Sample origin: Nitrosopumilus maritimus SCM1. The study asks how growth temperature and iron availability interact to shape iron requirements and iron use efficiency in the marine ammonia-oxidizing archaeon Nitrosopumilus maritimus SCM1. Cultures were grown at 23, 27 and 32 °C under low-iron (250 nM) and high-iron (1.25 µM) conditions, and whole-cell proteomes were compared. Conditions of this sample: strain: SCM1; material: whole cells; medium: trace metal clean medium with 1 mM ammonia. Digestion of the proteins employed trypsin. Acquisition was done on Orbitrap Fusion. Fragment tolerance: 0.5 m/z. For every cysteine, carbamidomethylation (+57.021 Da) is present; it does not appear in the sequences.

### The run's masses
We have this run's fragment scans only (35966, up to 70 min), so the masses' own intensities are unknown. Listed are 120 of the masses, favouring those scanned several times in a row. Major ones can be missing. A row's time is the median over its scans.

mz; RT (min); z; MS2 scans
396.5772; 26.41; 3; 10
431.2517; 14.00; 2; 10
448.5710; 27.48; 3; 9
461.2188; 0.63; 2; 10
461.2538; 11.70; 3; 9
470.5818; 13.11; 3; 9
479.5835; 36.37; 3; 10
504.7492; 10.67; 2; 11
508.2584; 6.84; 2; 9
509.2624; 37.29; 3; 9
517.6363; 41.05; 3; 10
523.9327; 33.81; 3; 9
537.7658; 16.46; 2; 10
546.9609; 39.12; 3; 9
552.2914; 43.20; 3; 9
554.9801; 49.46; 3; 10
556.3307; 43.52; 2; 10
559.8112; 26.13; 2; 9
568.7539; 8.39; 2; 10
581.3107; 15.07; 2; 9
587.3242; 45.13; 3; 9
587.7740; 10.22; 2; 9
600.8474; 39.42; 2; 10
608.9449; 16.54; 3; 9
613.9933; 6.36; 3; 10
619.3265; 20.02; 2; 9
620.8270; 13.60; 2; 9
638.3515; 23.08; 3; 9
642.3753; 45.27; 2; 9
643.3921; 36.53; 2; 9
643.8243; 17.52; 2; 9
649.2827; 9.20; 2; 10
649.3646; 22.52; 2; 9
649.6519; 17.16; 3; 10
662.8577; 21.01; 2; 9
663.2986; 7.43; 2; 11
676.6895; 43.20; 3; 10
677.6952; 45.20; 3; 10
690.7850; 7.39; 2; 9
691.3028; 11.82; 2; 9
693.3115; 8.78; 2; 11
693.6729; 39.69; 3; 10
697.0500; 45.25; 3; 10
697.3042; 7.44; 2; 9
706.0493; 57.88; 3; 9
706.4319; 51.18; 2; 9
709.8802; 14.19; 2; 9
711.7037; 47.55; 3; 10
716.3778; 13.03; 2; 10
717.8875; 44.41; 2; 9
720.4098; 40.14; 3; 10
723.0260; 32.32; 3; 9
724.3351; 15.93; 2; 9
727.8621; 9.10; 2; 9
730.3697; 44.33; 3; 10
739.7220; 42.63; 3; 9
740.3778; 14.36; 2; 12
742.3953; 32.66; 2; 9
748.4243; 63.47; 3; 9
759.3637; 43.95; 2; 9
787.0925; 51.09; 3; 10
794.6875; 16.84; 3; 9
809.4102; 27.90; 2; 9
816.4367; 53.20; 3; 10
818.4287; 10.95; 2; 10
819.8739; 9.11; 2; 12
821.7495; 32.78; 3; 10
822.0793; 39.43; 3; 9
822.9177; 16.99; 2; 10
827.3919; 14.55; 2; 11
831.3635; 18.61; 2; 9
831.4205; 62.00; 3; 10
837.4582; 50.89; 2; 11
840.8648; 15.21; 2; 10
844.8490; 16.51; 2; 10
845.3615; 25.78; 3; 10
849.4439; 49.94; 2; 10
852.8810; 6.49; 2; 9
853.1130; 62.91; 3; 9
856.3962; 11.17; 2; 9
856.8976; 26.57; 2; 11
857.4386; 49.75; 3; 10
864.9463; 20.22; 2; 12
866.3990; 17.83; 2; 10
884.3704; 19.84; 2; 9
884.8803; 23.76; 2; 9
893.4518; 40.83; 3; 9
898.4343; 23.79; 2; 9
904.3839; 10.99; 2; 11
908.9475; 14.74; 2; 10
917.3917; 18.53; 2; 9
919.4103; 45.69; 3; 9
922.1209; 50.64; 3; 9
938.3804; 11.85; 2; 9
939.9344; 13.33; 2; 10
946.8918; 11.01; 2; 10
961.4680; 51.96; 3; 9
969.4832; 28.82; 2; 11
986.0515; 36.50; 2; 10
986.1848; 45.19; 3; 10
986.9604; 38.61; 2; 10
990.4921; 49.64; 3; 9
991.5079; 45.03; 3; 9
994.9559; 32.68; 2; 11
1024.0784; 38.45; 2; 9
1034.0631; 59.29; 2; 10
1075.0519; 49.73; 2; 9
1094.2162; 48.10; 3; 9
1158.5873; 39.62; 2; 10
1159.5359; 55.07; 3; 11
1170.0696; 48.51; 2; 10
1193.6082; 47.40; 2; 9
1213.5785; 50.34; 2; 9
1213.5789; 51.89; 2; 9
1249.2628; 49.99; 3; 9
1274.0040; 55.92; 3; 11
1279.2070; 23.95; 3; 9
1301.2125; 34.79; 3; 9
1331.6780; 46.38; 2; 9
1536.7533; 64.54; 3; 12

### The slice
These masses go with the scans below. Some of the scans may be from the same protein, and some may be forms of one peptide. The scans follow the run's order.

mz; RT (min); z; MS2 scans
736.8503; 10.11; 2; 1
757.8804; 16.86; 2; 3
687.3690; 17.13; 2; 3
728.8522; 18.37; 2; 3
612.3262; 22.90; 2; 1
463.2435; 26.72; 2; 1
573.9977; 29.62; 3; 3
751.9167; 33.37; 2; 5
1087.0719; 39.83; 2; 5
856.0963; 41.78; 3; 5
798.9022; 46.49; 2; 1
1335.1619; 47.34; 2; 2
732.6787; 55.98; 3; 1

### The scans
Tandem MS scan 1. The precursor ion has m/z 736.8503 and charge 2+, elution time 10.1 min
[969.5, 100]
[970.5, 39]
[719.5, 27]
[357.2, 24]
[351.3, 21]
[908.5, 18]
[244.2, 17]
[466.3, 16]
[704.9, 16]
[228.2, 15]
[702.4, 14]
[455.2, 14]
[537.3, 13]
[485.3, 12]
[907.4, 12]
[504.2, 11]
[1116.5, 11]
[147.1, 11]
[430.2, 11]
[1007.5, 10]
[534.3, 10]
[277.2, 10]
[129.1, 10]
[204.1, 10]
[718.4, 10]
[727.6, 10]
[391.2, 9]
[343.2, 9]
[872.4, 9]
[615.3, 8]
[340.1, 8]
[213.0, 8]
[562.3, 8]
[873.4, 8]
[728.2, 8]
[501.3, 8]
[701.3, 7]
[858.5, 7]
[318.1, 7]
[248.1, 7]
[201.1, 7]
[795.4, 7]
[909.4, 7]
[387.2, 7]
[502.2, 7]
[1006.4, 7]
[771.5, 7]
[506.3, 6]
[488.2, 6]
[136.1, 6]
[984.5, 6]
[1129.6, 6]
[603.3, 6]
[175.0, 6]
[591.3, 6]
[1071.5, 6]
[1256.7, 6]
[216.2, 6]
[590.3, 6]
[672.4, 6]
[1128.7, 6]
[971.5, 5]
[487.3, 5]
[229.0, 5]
Ranking:
* LNEM[+15.9949]PGLSCPNPK	99%
Peak identities: y1-H2O (129.1), y1 (147.1), b2 (228.2), y2 (244.2), b3-NH3 (340.1), b3 (357.2), y4 (455.2), y9²⁺ (485.3), b4-NH3 (487.3), b4 (504.2), y5 (615.3), y6 (702.4), b7 (771.5), b8 (858.5), y8 (872.4), y9 (969.5), y9 13C (970.5), y10 (1116.5)

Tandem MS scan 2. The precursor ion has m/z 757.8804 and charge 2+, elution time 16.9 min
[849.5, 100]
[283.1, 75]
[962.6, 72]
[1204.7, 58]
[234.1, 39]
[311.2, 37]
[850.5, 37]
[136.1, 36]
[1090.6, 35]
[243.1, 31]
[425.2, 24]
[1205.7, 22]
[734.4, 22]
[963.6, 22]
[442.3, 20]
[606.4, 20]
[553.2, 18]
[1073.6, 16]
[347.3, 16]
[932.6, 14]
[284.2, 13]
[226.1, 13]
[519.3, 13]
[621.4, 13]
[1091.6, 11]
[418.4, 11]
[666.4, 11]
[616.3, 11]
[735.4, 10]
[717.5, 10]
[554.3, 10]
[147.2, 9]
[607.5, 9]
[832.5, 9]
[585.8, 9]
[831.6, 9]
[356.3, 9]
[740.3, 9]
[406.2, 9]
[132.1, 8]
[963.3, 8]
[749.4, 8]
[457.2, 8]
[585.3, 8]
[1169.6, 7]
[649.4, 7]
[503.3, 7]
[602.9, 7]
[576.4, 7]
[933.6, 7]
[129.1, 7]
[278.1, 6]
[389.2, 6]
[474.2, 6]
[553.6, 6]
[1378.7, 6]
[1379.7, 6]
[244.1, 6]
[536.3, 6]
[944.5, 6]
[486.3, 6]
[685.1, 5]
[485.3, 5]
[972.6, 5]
Ranking:
* FYNQIDQSTAISK	99%
Peak identities: y1-H2O (129.1), immonium Y (136.1), y1 (147.2), y2 (234.1), a2 (283.1), b2 (311.2), y3 (347.3), y4 (418.4), b3 (425.2), y5 (519.3), b4-NH3 (536.3), b4 (553.2), y11²⁺ (602.9), y6 (606.4), y6 13C (607.5), b5-NH3 (649.4), b5 (666.4), y7-NH3 (717.5), y7 (734.4), y7 13C (735.4), y8-NH3 (832.5), y8 (849.5), y8 13C (850.5), y9-H2O (944.5), y9 (962.6), y10-NH3 (1073.6), y10 (1090.6), y10 13C (1091.6), y11 (1204.7), y11 13C (1205.7)

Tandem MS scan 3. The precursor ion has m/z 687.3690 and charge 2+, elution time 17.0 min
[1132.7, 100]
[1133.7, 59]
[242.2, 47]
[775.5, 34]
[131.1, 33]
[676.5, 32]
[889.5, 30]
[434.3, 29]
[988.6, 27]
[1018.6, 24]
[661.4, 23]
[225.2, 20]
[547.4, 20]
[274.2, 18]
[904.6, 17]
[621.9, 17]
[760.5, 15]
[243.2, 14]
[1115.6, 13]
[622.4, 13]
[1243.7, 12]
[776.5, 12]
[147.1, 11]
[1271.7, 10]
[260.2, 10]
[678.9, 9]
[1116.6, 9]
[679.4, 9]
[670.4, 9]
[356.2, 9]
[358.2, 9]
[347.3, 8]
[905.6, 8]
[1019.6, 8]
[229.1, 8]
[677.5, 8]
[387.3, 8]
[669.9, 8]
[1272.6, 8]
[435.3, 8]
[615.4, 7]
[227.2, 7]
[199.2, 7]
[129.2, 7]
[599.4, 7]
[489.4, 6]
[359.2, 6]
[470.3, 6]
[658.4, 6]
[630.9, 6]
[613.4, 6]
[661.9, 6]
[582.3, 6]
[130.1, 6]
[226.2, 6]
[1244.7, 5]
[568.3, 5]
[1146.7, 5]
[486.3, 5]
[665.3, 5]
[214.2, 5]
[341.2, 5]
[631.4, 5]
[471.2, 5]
Ranking:
* LQNNEVEISSIK	99%
Peak identities: y1-H2O (129.2), y1 (147.1), a2 (214.2), b2-NH3 (225.2), b2 (242.2), y2 (260.2), y3 (347.3), b3 (356.2), y4 (434.3), y4 13C (435.3), b4 (470.3), y5 (547.4), b5-NH3 (582.3), b5 (599.4), y11-H2O²⁺ (621.9), y11²⁺ (630.9), y6-H2O (658.4), a6 (670.4), y6 (676.5), y6 13C (677.5), y7 (775.5), y7 13C (776.5), y8 (904.6), y8 13C (905.6), y9 (1018.6), y9 13C (1019.6), y10-NH3 (1115.6), y10-NH3 13C (1116.6), y10 (1132.7), y10 13C (1133.7), y11-NH3 (1243.7), y11-NH3 13C (1244.7)

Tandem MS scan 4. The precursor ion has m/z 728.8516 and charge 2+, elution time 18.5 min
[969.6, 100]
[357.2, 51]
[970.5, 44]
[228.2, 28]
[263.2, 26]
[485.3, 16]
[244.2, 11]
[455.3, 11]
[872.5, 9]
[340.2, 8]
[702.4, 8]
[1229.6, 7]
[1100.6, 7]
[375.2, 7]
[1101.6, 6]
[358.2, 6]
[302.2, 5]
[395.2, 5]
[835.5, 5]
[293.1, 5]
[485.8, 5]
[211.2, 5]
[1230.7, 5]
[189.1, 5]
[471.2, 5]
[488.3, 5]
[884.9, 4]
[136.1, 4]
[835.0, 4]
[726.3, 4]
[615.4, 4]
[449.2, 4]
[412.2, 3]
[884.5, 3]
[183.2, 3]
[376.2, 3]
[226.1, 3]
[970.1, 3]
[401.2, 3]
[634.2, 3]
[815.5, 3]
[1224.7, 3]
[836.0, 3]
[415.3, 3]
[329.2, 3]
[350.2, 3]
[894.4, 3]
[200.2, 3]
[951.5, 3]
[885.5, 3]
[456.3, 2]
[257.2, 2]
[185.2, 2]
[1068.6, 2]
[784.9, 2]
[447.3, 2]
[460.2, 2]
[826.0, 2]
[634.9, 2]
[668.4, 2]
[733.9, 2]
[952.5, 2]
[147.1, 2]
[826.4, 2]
Relative to scan 1, the neutral mass is about 16.00 Da lighter. Recurring here: that scan's y1, y2, y4, y5, y6, y8, y9 and y9²⁺. Moved by the same mass: scan 1's b4 to 488.3, y10 to 1100.6.
Ranking:
* LNEMPGLSCPNPK	99%
Peak identities: y1 (147.1), a2 (200.2), b2-NH3 (211.2), y2-H2O (226.1), b2 (228.2), y2 (244.2), a3 (329.2), y3-H2O or b3-NH3 (340.2), b3 (357.2), y3 (358.2), y4 (455.3), y4 13C (456.3), a4 (460.2), b4-NH3 (471.2), y9²⁺ (485.3), b4 (488.3), y5 (615.4), y6 (702.4), y7 (815.5), y8 (872.5), y9-H2O (951.5), y9 (969.6), y10 (1100.6), y10 13C (1101.6), y11 (1229.6), y11 13C (1230.7)

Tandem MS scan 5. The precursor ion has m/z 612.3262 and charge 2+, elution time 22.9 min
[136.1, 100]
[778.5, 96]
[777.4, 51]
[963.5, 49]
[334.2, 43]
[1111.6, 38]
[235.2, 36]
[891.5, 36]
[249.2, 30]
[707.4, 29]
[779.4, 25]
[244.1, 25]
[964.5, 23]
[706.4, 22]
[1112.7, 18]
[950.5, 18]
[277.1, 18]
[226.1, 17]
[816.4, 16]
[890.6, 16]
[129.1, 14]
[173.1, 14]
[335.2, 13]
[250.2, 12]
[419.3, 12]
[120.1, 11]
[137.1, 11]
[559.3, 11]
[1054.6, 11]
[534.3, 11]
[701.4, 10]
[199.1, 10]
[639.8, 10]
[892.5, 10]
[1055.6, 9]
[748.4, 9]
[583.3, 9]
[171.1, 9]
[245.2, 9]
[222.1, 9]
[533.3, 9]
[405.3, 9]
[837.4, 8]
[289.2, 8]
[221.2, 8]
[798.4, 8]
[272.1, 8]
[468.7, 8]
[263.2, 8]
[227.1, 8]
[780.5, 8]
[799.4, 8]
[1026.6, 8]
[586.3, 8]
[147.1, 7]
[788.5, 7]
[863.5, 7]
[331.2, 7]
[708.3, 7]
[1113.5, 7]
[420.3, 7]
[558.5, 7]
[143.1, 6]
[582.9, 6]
Ranking:
* IGYIAFNNSPK	99%
Peak identities: immonium F (120.1), y1-H2O (129.1), immonium Y (136.1), a2 (143.1), y1 (147.1), b2 (171.1), y2-H2O (226.1), y2 (244.1), y3 (331.2), b3 (334.2), a4 (419.3), y5 (559.3), y6 (706.4), y7 (777.4), y8 (890.6), b9-NH3 (963.5), b9-NH3 13C (964.5)

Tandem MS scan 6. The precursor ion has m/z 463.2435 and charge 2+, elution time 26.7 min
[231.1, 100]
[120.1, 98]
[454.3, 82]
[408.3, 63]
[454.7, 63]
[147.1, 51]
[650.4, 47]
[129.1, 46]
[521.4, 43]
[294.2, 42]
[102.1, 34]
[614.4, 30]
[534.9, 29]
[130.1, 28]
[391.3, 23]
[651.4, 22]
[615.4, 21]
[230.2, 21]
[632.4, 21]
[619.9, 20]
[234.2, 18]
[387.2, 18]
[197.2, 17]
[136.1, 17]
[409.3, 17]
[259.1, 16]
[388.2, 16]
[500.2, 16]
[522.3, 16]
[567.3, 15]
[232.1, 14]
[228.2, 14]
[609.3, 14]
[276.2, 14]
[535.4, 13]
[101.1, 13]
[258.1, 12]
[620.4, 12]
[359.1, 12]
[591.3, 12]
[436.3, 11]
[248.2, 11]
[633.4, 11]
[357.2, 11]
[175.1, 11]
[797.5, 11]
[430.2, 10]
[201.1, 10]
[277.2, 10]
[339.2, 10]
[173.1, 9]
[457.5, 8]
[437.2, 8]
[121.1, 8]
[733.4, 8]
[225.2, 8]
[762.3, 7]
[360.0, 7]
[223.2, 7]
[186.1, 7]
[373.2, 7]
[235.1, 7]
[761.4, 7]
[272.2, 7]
Ranking:
* QFEINFK	99%
Peak identities: a1 (101.1), immonium F (120.1), y1-H2O (129.1), y1 (147.1), a2 (248.2), b2-H2O (258.1), b2-NH3 (259.1), b2 (276.2), y2 (294.2), b3-H2O (387.2), y3-NH3 (391.3), y3 (408.3), y3 13C (409.3), parent-H2O²⁺ (454.3), b4-H2O (500.2), y4 (521.4), y4 13C (522.3), b5-H2O (614.4), b5 (632.4), y5 (650.4), y5 13C (651.4), b6-H2O (761.4), b6-NH3 (762.3), y6 (797.5)

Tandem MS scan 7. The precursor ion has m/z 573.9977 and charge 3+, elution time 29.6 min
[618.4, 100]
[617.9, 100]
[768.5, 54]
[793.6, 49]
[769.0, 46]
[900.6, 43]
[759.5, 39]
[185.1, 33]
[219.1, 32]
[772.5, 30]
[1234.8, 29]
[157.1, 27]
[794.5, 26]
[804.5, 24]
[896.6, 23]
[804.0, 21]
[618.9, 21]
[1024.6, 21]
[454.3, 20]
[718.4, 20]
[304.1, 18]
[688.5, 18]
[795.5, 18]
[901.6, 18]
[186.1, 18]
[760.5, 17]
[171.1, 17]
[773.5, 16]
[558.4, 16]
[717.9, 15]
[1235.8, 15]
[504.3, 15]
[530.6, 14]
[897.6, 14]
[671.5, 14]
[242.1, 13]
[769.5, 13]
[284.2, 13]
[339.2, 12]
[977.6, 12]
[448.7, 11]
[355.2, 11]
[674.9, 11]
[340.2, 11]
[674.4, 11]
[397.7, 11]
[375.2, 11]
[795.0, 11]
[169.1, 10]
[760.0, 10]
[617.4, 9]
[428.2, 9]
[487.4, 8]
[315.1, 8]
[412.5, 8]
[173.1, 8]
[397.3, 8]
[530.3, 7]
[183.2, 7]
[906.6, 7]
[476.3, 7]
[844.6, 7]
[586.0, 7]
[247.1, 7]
Ranking:
* IATSLPIQHAALESLR	99%
Peak identities: a2 or y1-H2O (157.1), b2 (185.1), b4-H2O (355.2), y3 (375.2), y11³⁺ (412.5), y8²⁺ (448.7), y4 (504.3), y5 (617.4), y11²⁺ (617.9), y6-NH3 (671.5), y12²⁺ (674.4), y6 (688.5), y13²⁺ (717.9), y7 (759.5), y14²⁺ (768.5), y15-H2O²⁺ (795.0), y15²⁺ (804.0), y8 (896.6), y8 13C (897.6), y9 (1024.6), y11 (1234.8), y11 13C (1235.8)

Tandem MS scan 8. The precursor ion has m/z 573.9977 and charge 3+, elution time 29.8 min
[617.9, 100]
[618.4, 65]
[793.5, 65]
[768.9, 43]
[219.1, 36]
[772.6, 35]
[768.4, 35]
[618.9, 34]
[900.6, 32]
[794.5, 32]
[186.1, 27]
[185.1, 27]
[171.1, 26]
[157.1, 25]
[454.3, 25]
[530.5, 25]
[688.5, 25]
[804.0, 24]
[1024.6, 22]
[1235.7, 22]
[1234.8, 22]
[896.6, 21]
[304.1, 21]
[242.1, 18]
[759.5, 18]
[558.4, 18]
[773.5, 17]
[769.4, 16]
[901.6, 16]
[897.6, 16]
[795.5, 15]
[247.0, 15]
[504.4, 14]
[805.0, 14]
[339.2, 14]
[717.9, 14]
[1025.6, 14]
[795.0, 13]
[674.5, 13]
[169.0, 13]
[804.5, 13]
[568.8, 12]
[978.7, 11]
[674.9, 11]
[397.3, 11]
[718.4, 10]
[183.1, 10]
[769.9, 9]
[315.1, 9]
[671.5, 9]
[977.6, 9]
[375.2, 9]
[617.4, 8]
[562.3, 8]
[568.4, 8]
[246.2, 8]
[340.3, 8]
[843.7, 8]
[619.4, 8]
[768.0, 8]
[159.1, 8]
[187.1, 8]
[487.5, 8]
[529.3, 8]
Same precursor as scan 7 and at about the same time. The peaks in common include that scan's y8, y9, y11, y11²⁺, y12²⁺, y13²⁺, y14²⁺ and y15²⁺.
Ranking:
* IATSLPIQHAALESLR	99%
Peak identities: a2 or y1-H2O (157.1), b2 (185.1), y3 (375.2), y4-NH3 (487.5), y4 (504.4), parent-H2O³⁺ (568.4), y5 (617.4), y11²⁺ (617.9), y6-NH3 (671.5), y12²⁺ (674.5), y6 (688.5), y13²⁺ (717.9), y7 (759.5), y14²⁺ (768.9), y15²⁺ (804.0), y8 (896.6), y9 (1024.6), y9 13C (1025.6), y11 (1234.8)

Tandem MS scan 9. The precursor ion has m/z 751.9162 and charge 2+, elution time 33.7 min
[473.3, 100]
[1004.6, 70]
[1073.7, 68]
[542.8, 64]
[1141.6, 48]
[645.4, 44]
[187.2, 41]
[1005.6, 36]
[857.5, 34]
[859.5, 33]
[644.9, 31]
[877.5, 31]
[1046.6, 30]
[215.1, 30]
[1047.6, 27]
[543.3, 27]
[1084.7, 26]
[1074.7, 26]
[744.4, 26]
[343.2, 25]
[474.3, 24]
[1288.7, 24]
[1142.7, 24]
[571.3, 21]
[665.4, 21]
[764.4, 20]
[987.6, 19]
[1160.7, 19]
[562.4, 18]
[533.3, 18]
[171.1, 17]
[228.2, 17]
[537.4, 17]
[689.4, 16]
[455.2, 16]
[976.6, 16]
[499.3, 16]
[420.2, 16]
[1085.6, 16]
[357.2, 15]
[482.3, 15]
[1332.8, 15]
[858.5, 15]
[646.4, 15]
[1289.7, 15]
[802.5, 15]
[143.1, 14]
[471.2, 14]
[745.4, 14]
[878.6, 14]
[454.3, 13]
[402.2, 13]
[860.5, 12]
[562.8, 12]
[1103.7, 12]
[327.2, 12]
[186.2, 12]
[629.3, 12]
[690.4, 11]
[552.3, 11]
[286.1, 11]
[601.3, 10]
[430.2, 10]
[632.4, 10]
Ranking:
* VAGDSPVIVLNGFSK	99%
Peak identities: a2 (143.1), b2 (171.1), b3 (228.2), b4 (343.2), a5 (402.2), y4-H2O (420.2), b5 (430.2), a6 (499.3), y10²⁺ (537.4), y5 (552.3), y6 (665.4), y7 (764.4), y8 (877.5), y8 13C (878.6), y9 (976.6), y10 (1073.7), y10 13C (1074.7), y11 (1160.7), y13 (1332.8)

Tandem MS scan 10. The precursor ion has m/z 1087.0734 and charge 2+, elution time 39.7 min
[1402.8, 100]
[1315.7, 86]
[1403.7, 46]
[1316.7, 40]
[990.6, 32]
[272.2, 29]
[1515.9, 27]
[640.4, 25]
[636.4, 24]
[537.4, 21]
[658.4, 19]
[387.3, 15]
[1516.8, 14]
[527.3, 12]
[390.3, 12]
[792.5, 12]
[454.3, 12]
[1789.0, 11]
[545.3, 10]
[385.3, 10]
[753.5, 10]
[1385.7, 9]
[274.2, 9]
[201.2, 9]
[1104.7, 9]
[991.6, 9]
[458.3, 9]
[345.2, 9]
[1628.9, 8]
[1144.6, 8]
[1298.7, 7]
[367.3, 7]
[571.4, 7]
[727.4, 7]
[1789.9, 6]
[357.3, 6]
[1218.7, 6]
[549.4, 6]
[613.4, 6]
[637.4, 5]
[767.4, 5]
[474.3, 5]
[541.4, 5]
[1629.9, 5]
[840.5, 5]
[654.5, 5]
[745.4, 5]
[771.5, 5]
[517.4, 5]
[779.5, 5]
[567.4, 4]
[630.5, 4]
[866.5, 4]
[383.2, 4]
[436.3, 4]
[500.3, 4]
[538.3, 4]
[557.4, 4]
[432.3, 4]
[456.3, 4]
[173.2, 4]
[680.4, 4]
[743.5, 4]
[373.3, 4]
Ranking:
* TVAICLISPNNPTGVVFNEK	99%
Peak identities: a2 (173.2), b2 (201.2), b3 (272.2), a4 (357.3), b4-H2O (367.3), y3-NH3 (373.3), b4 (385.3), y3 (390.3), a5 (517.4), b5-H2O (527.3), y4 (537.4), y4 13C (538.3), b5 (545.3), a6 (630.5), y5 (636.4), y5 13C (637.4), b6-H2O (640.4), b6 (658.4), a7 (743.5), b7-H2O (753.5), b7 (771.5), y7 (792.5), b8-H2O (840.5), y9 (990.6), y9 13C (991.6), y10 (1104.7), y11 (1218.7), y12-NH3 (1298.7), y12 (1315.7), y12 13C (1316.7), y13-NH3 (1385.7), y13 (1402.8), y13 13C (1403.7), y14 (1515.9), y14 13C (1516.8), y15 (1628.9), y15 13C (1629.9), y16 (1789.0), y16 13C (1789.9)

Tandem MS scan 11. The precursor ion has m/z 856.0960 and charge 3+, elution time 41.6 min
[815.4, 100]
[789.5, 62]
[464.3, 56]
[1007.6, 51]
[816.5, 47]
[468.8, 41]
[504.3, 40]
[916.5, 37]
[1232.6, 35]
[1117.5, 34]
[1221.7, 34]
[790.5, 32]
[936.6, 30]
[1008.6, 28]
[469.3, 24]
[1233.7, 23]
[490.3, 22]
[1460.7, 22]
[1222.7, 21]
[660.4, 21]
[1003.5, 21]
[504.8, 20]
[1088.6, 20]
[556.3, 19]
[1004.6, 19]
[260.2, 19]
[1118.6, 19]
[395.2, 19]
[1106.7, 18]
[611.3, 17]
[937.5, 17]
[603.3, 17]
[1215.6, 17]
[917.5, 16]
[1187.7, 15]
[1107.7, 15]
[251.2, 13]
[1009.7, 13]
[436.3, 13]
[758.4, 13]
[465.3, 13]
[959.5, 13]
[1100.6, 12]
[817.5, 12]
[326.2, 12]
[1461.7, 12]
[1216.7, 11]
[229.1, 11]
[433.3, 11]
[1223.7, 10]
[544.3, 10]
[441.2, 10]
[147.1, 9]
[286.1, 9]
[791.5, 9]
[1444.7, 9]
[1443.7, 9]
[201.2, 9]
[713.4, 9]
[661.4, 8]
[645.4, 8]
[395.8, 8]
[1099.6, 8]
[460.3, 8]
Ranking:
* LHGGVPVEFAVDLDNSTPDIDDIK	99%
Peak identities: y1 (147.1), b2 (251.2), y2 (260.2), b8²⁺ (395.2), a5 (436.3), b5 (464.3), b5 13C (465.3), b9²⁺ (468.8), y4 (490.3), b10²⁺ (504.3), y5 (603.3), b12²⁺ (611.3), b7 (660.4), b7 13C (661.4), b8 (789.5), b8 13C (790.5), y7 (815.4), y7 13C (816.5), y8 (916.5), y8 13C (917.5), b9 (936.6), b9 13C (937.5), y9 (1003.5), b10 (1007.6), b10 13C (1008.6), b11-H2O (1088.6), y10-H2O (1099.6), y10-NH3 (1100.6), b11 (1106.7), b11 13C (1107.7), y10 (1117.5), y10 13C (1118.6), y11-NH3 (1215.6), y11-NH3 13C (1216.7), b12 (1221.7), b12 13C (1222.7), y11 (1232.6), y11 13C (1233.7), y13-NH3 (1443.7), y13-NH3 13C (1444.7), y13 (1460.7), y13 13C (1461.7)

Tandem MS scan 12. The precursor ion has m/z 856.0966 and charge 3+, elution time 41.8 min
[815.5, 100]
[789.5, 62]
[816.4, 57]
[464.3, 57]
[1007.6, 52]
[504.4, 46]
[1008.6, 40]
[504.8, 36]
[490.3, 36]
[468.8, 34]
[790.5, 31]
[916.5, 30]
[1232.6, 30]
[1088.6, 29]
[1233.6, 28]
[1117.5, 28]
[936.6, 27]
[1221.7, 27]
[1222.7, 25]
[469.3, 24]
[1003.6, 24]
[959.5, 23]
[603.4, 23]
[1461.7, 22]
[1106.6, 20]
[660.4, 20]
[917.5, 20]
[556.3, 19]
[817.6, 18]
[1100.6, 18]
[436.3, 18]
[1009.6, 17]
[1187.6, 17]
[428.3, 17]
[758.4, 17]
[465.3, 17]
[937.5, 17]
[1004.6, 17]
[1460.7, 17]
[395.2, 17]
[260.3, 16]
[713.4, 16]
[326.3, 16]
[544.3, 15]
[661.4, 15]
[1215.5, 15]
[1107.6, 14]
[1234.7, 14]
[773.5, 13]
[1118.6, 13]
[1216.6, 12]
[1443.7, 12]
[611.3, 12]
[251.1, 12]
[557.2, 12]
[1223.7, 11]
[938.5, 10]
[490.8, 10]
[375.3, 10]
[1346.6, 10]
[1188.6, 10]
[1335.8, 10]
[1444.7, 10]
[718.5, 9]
The same precursor as scan 11 and at about the same time. The peaks in common include scan 11's y4, y5, y7, y8, y9, y10, y11 and y13.
Ranking:
* LHGGVPVEFAVDLDNSTPDIDDIK	99%
Peak identities: b2 (251.1), y2 (260.3), y3 (375.3), b8²⁺ (395.2), a5 (436.3), b5 (464.3), b5 13C (465.3), b9²⁺ (468.8), y4 (490.3), b10²⁺ (504.4), y5 (603.4), b12²⁺ (611.3), b7 (660.4), y6 (718.5), b15-H2O²⁺ (773.5), b8 (789.5), b8 13C (790.5), y7 (815.5), y7 13C (816.4), y8 (916.5), y8 13C (917.5), b9 (936.6), b9 13C (937.5), y9 (1003.6), y9 13C (1004.6), b10 (1007.6), b10 13C (1008.6), y10-NH3 (1100.6), b11 (1106.6), b11 13C (1107.6), y10 (1117.5), y10 13C (1118.6), b12 (1221.7), b12 13C (1222.7), y11 (1232.6), y11 13C (1233.6), y13-NH3 (1443.7), y13-NH3 13C (1444.7), y13 (1460.7)

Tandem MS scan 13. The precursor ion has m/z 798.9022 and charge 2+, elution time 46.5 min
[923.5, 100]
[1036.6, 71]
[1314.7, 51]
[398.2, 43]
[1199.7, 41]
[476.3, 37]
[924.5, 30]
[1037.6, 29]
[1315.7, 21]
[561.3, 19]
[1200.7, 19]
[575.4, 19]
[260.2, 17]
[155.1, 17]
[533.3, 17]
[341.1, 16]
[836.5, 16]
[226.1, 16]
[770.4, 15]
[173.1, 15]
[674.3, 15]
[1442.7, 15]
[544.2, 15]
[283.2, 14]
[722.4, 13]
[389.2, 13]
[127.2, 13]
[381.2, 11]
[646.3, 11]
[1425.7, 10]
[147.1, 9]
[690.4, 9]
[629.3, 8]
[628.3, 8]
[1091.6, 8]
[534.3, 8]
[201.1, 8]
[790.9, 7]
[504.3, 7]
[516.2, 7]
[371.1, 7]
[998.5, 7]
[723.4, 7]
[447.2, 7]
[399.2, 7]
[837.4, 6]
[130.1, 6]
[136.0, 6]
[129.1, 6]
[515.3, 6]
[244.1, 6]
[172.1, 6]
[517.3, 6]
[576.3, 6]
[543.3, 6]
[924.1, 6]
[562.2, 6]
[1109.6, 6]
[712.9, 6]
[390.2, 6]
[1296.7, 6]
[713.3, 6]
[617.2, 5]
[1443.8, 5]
Ranking:
* GPQDYISNFVSEIK	99%
Peak identities: a2 (127.2), y1-H2O (129.1), y1-NH3 (130.1), immonium Y (136.0), y1 (147.1), b2 (155.1), y2 (260.2), b3 (283.2), b4-NH3 (381.2), y3 (389.2), b4 (398.2), b4 13C (399.2), y4 (476.3), a5 (533.3), b5-H2O (543.3), b5-NH3 (544.2), b5 (561.3), b5 13C (562.2), y5 (575.4), y5 13C (576.3), a6 (646.3), b6 (674.3), y12-H2O²⁺ (712.9), y6 (722.4), y6 13C (723.4), y13²⁺ (770.4), y7 (836.5), y7 13C (837.4), y8 (923.5), y9 (1036.6), y9 13C (1037.6), y10 (1199.7), y10 13C (1200.7), y11-H2O (1296.7), y11 (1314.7), y11 13C (1315.7), y12-NH3 (1425.7), y12 (1442.7), y12 13C (1443.8)

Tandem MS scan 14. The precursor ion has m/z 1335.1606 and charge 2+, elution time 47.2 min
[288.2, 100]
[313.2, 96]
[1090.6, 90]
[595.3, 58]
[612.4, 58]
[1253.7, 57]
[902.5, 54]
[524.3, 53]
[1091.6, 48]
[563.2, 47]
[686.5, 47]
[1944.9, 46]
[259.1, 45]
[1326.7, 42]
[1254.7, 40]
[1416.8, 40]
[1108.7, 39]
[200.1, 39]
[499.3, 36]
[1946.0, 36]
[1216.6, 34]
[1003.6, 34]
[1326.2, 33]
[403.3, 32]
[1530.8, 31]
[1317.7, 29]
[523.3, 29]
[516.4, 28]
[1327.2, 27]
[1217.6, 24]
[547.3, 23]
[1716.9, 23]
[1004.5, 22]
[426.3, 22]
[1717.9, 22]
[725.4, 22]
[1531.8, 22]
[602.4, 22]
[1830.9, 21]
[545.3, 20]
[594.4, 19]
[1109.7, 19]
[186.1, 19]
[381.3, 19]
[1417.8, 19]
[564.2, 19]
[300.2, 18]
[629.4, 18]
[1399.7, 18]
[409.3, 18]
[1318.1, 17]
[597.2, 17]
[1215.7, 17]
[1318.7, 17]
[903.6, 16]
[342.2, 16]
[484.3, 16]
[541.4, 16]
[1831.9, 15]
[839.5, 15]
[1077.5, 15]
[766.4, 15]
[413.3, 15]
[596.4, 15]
Ranking:
* QALIDAINNGENYYSTSEGLLDLR	99%
Peak identities: b2 (200.1), y2 (288.2), b3 (313.2), y3 (403.3), b4-NH3 (409.3), b4 (426.3), y4 (516.4), b5-H2O (523.3), b5-NH3 (524.3), b5 (541.4), b6-H2O (594.4), b6-NH3 (595.3), b6-NH3 13C (596.4), b6 (612.4), y5 (629.4), y6 (686.5), b7 (725.4), b8 (839.5), y8 (902.5), y8 13C (903.6), y9 (1003.6), y9 13C (1004.5), y10 (1090.6), y10 13C (1091.6), y11 or b12 (1253.7), parent-H2O²⁺ (1326.2), y12-NH3 or b13-NH3 (1399.7), y12 (1416.8), y12 13C (1417.8), y13 (1530.8), y13 13C (1531.8), y15 (1716.9), y15 13C (1717.9), y16 (1830.9), y16 13C (1831.9), y17 (1944.9), y17 13C (1946.0)

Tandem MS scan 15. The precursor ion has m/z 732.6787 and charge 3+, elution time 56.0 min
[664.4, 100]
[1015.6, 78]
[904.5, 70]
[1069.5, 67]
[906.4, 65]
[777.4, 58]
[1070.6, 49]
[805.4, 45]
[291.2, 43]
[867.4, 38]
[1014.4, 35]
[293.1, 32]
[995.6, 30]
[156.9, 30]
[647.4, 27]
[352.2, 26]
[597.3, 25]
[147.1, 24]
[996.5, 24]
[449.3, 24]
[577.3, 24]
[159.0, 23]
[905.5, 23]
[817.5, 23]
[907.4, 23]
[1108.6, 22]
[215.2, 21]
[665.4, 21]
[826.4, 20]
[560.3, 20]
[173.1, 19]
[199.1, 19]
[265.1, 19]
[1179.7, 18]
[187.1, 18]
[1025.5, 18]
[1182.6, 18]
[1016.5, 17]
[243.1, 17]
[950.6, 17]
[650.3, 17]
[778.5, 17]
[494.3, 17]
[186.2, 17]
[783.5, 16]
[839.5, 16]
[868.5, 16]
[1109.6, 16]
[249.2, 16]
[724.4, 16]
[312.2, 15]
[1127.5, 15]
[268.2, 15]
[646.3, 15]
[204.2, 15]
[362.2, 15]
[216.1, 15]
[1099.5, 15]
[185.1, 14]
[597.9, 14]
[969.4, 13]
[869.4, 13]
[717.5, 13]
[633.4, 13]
Ranking:
* ITYDMQDFLYELSQSASGK	99%
Peak identities: y1 (147.1), y2-H2O (186.2), a2 or y2-NH3 (187.1), y2 (204.2), b2 (215.2), y3 (291.2), y4 (362.2), y5 (449.3), y6-NH3 (560.3), y6 (577.3), y7-H2O or b10²⁺ (646.3), y7 (664.4), a6 (724.4), y8 (777.4), y8 13C (778.5), b7 (867.4), b7 13C (868.5), y9 (906.4), y9 13C (907.4), b8 (1014.4), b18²⁺ (1025.5), y10 (1069.5), y10 13C (1070.6), b9 (1127.5), y11 (1182.6)

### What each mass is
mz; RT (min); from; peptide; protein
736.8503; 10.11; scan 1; LNEM[+15.9949]PGLSCPNPK; Aminotransferase (A9A1V2)
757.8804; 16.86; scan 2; FYNQIDQSTAISK; histidine kinase (A9A3L0)
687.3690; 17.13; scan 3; LQNNEVEISSIK; histidine kinase (A9A3L0)
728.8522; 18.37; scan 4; LNEMPGLSCPNPK; Aminotransferase (A9A1V2)
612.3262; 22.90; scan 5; IGYIAFNNSPK; Aminotransferase (A9A1V2)
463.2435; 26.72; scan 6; QFEINFK; histidine kinase (A9A3L0)
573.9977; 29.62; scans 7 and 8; IATSLPIQHAALESLR; Aminotransferase (A9A1V2)
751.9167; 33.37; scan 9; VAGDSPVIVLNGFSK; Aminotransferase (A9A1V2)
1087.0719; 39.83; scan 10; TVAICLISPNNPTGVVFNEK; Aminotransferase (A9A1V2)
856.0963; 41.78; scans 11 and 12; LHGGVPVEFAVDLDNSTPDIDDIK; Aminotransferase (A9A1V2)
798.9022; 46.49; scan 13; GPQDYISNFVSEIK; Aminotransferase (A9A1V2)
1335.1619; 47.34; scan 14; QALIDAINNGENYYSTSEGLLDLR; Aminotransferase (A9A1V2)
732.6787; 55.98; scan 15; ITYDMQDFLYELSQSASGK; histidine kinase (A9A3L0)

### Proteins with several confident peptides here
- Scans 1, 4, 5, 7, 8, 9, 10, 11, 12, 13 and 14: 8 peptides of Aminotransferase (Nmar_0177, A9A1V2). These scans cover residues 52-75, 134-157, 164-183, 220-234, 243-253, 269-298 and 308-320 of its 391 residues.
- Scans 2, 3, 6 and 15: 4 peptides of histidine kinase (Nmar_1046, A9A3L0). These scans cover residues 43-49, 159-170, 205-223 and 410-422 of its 530 residues.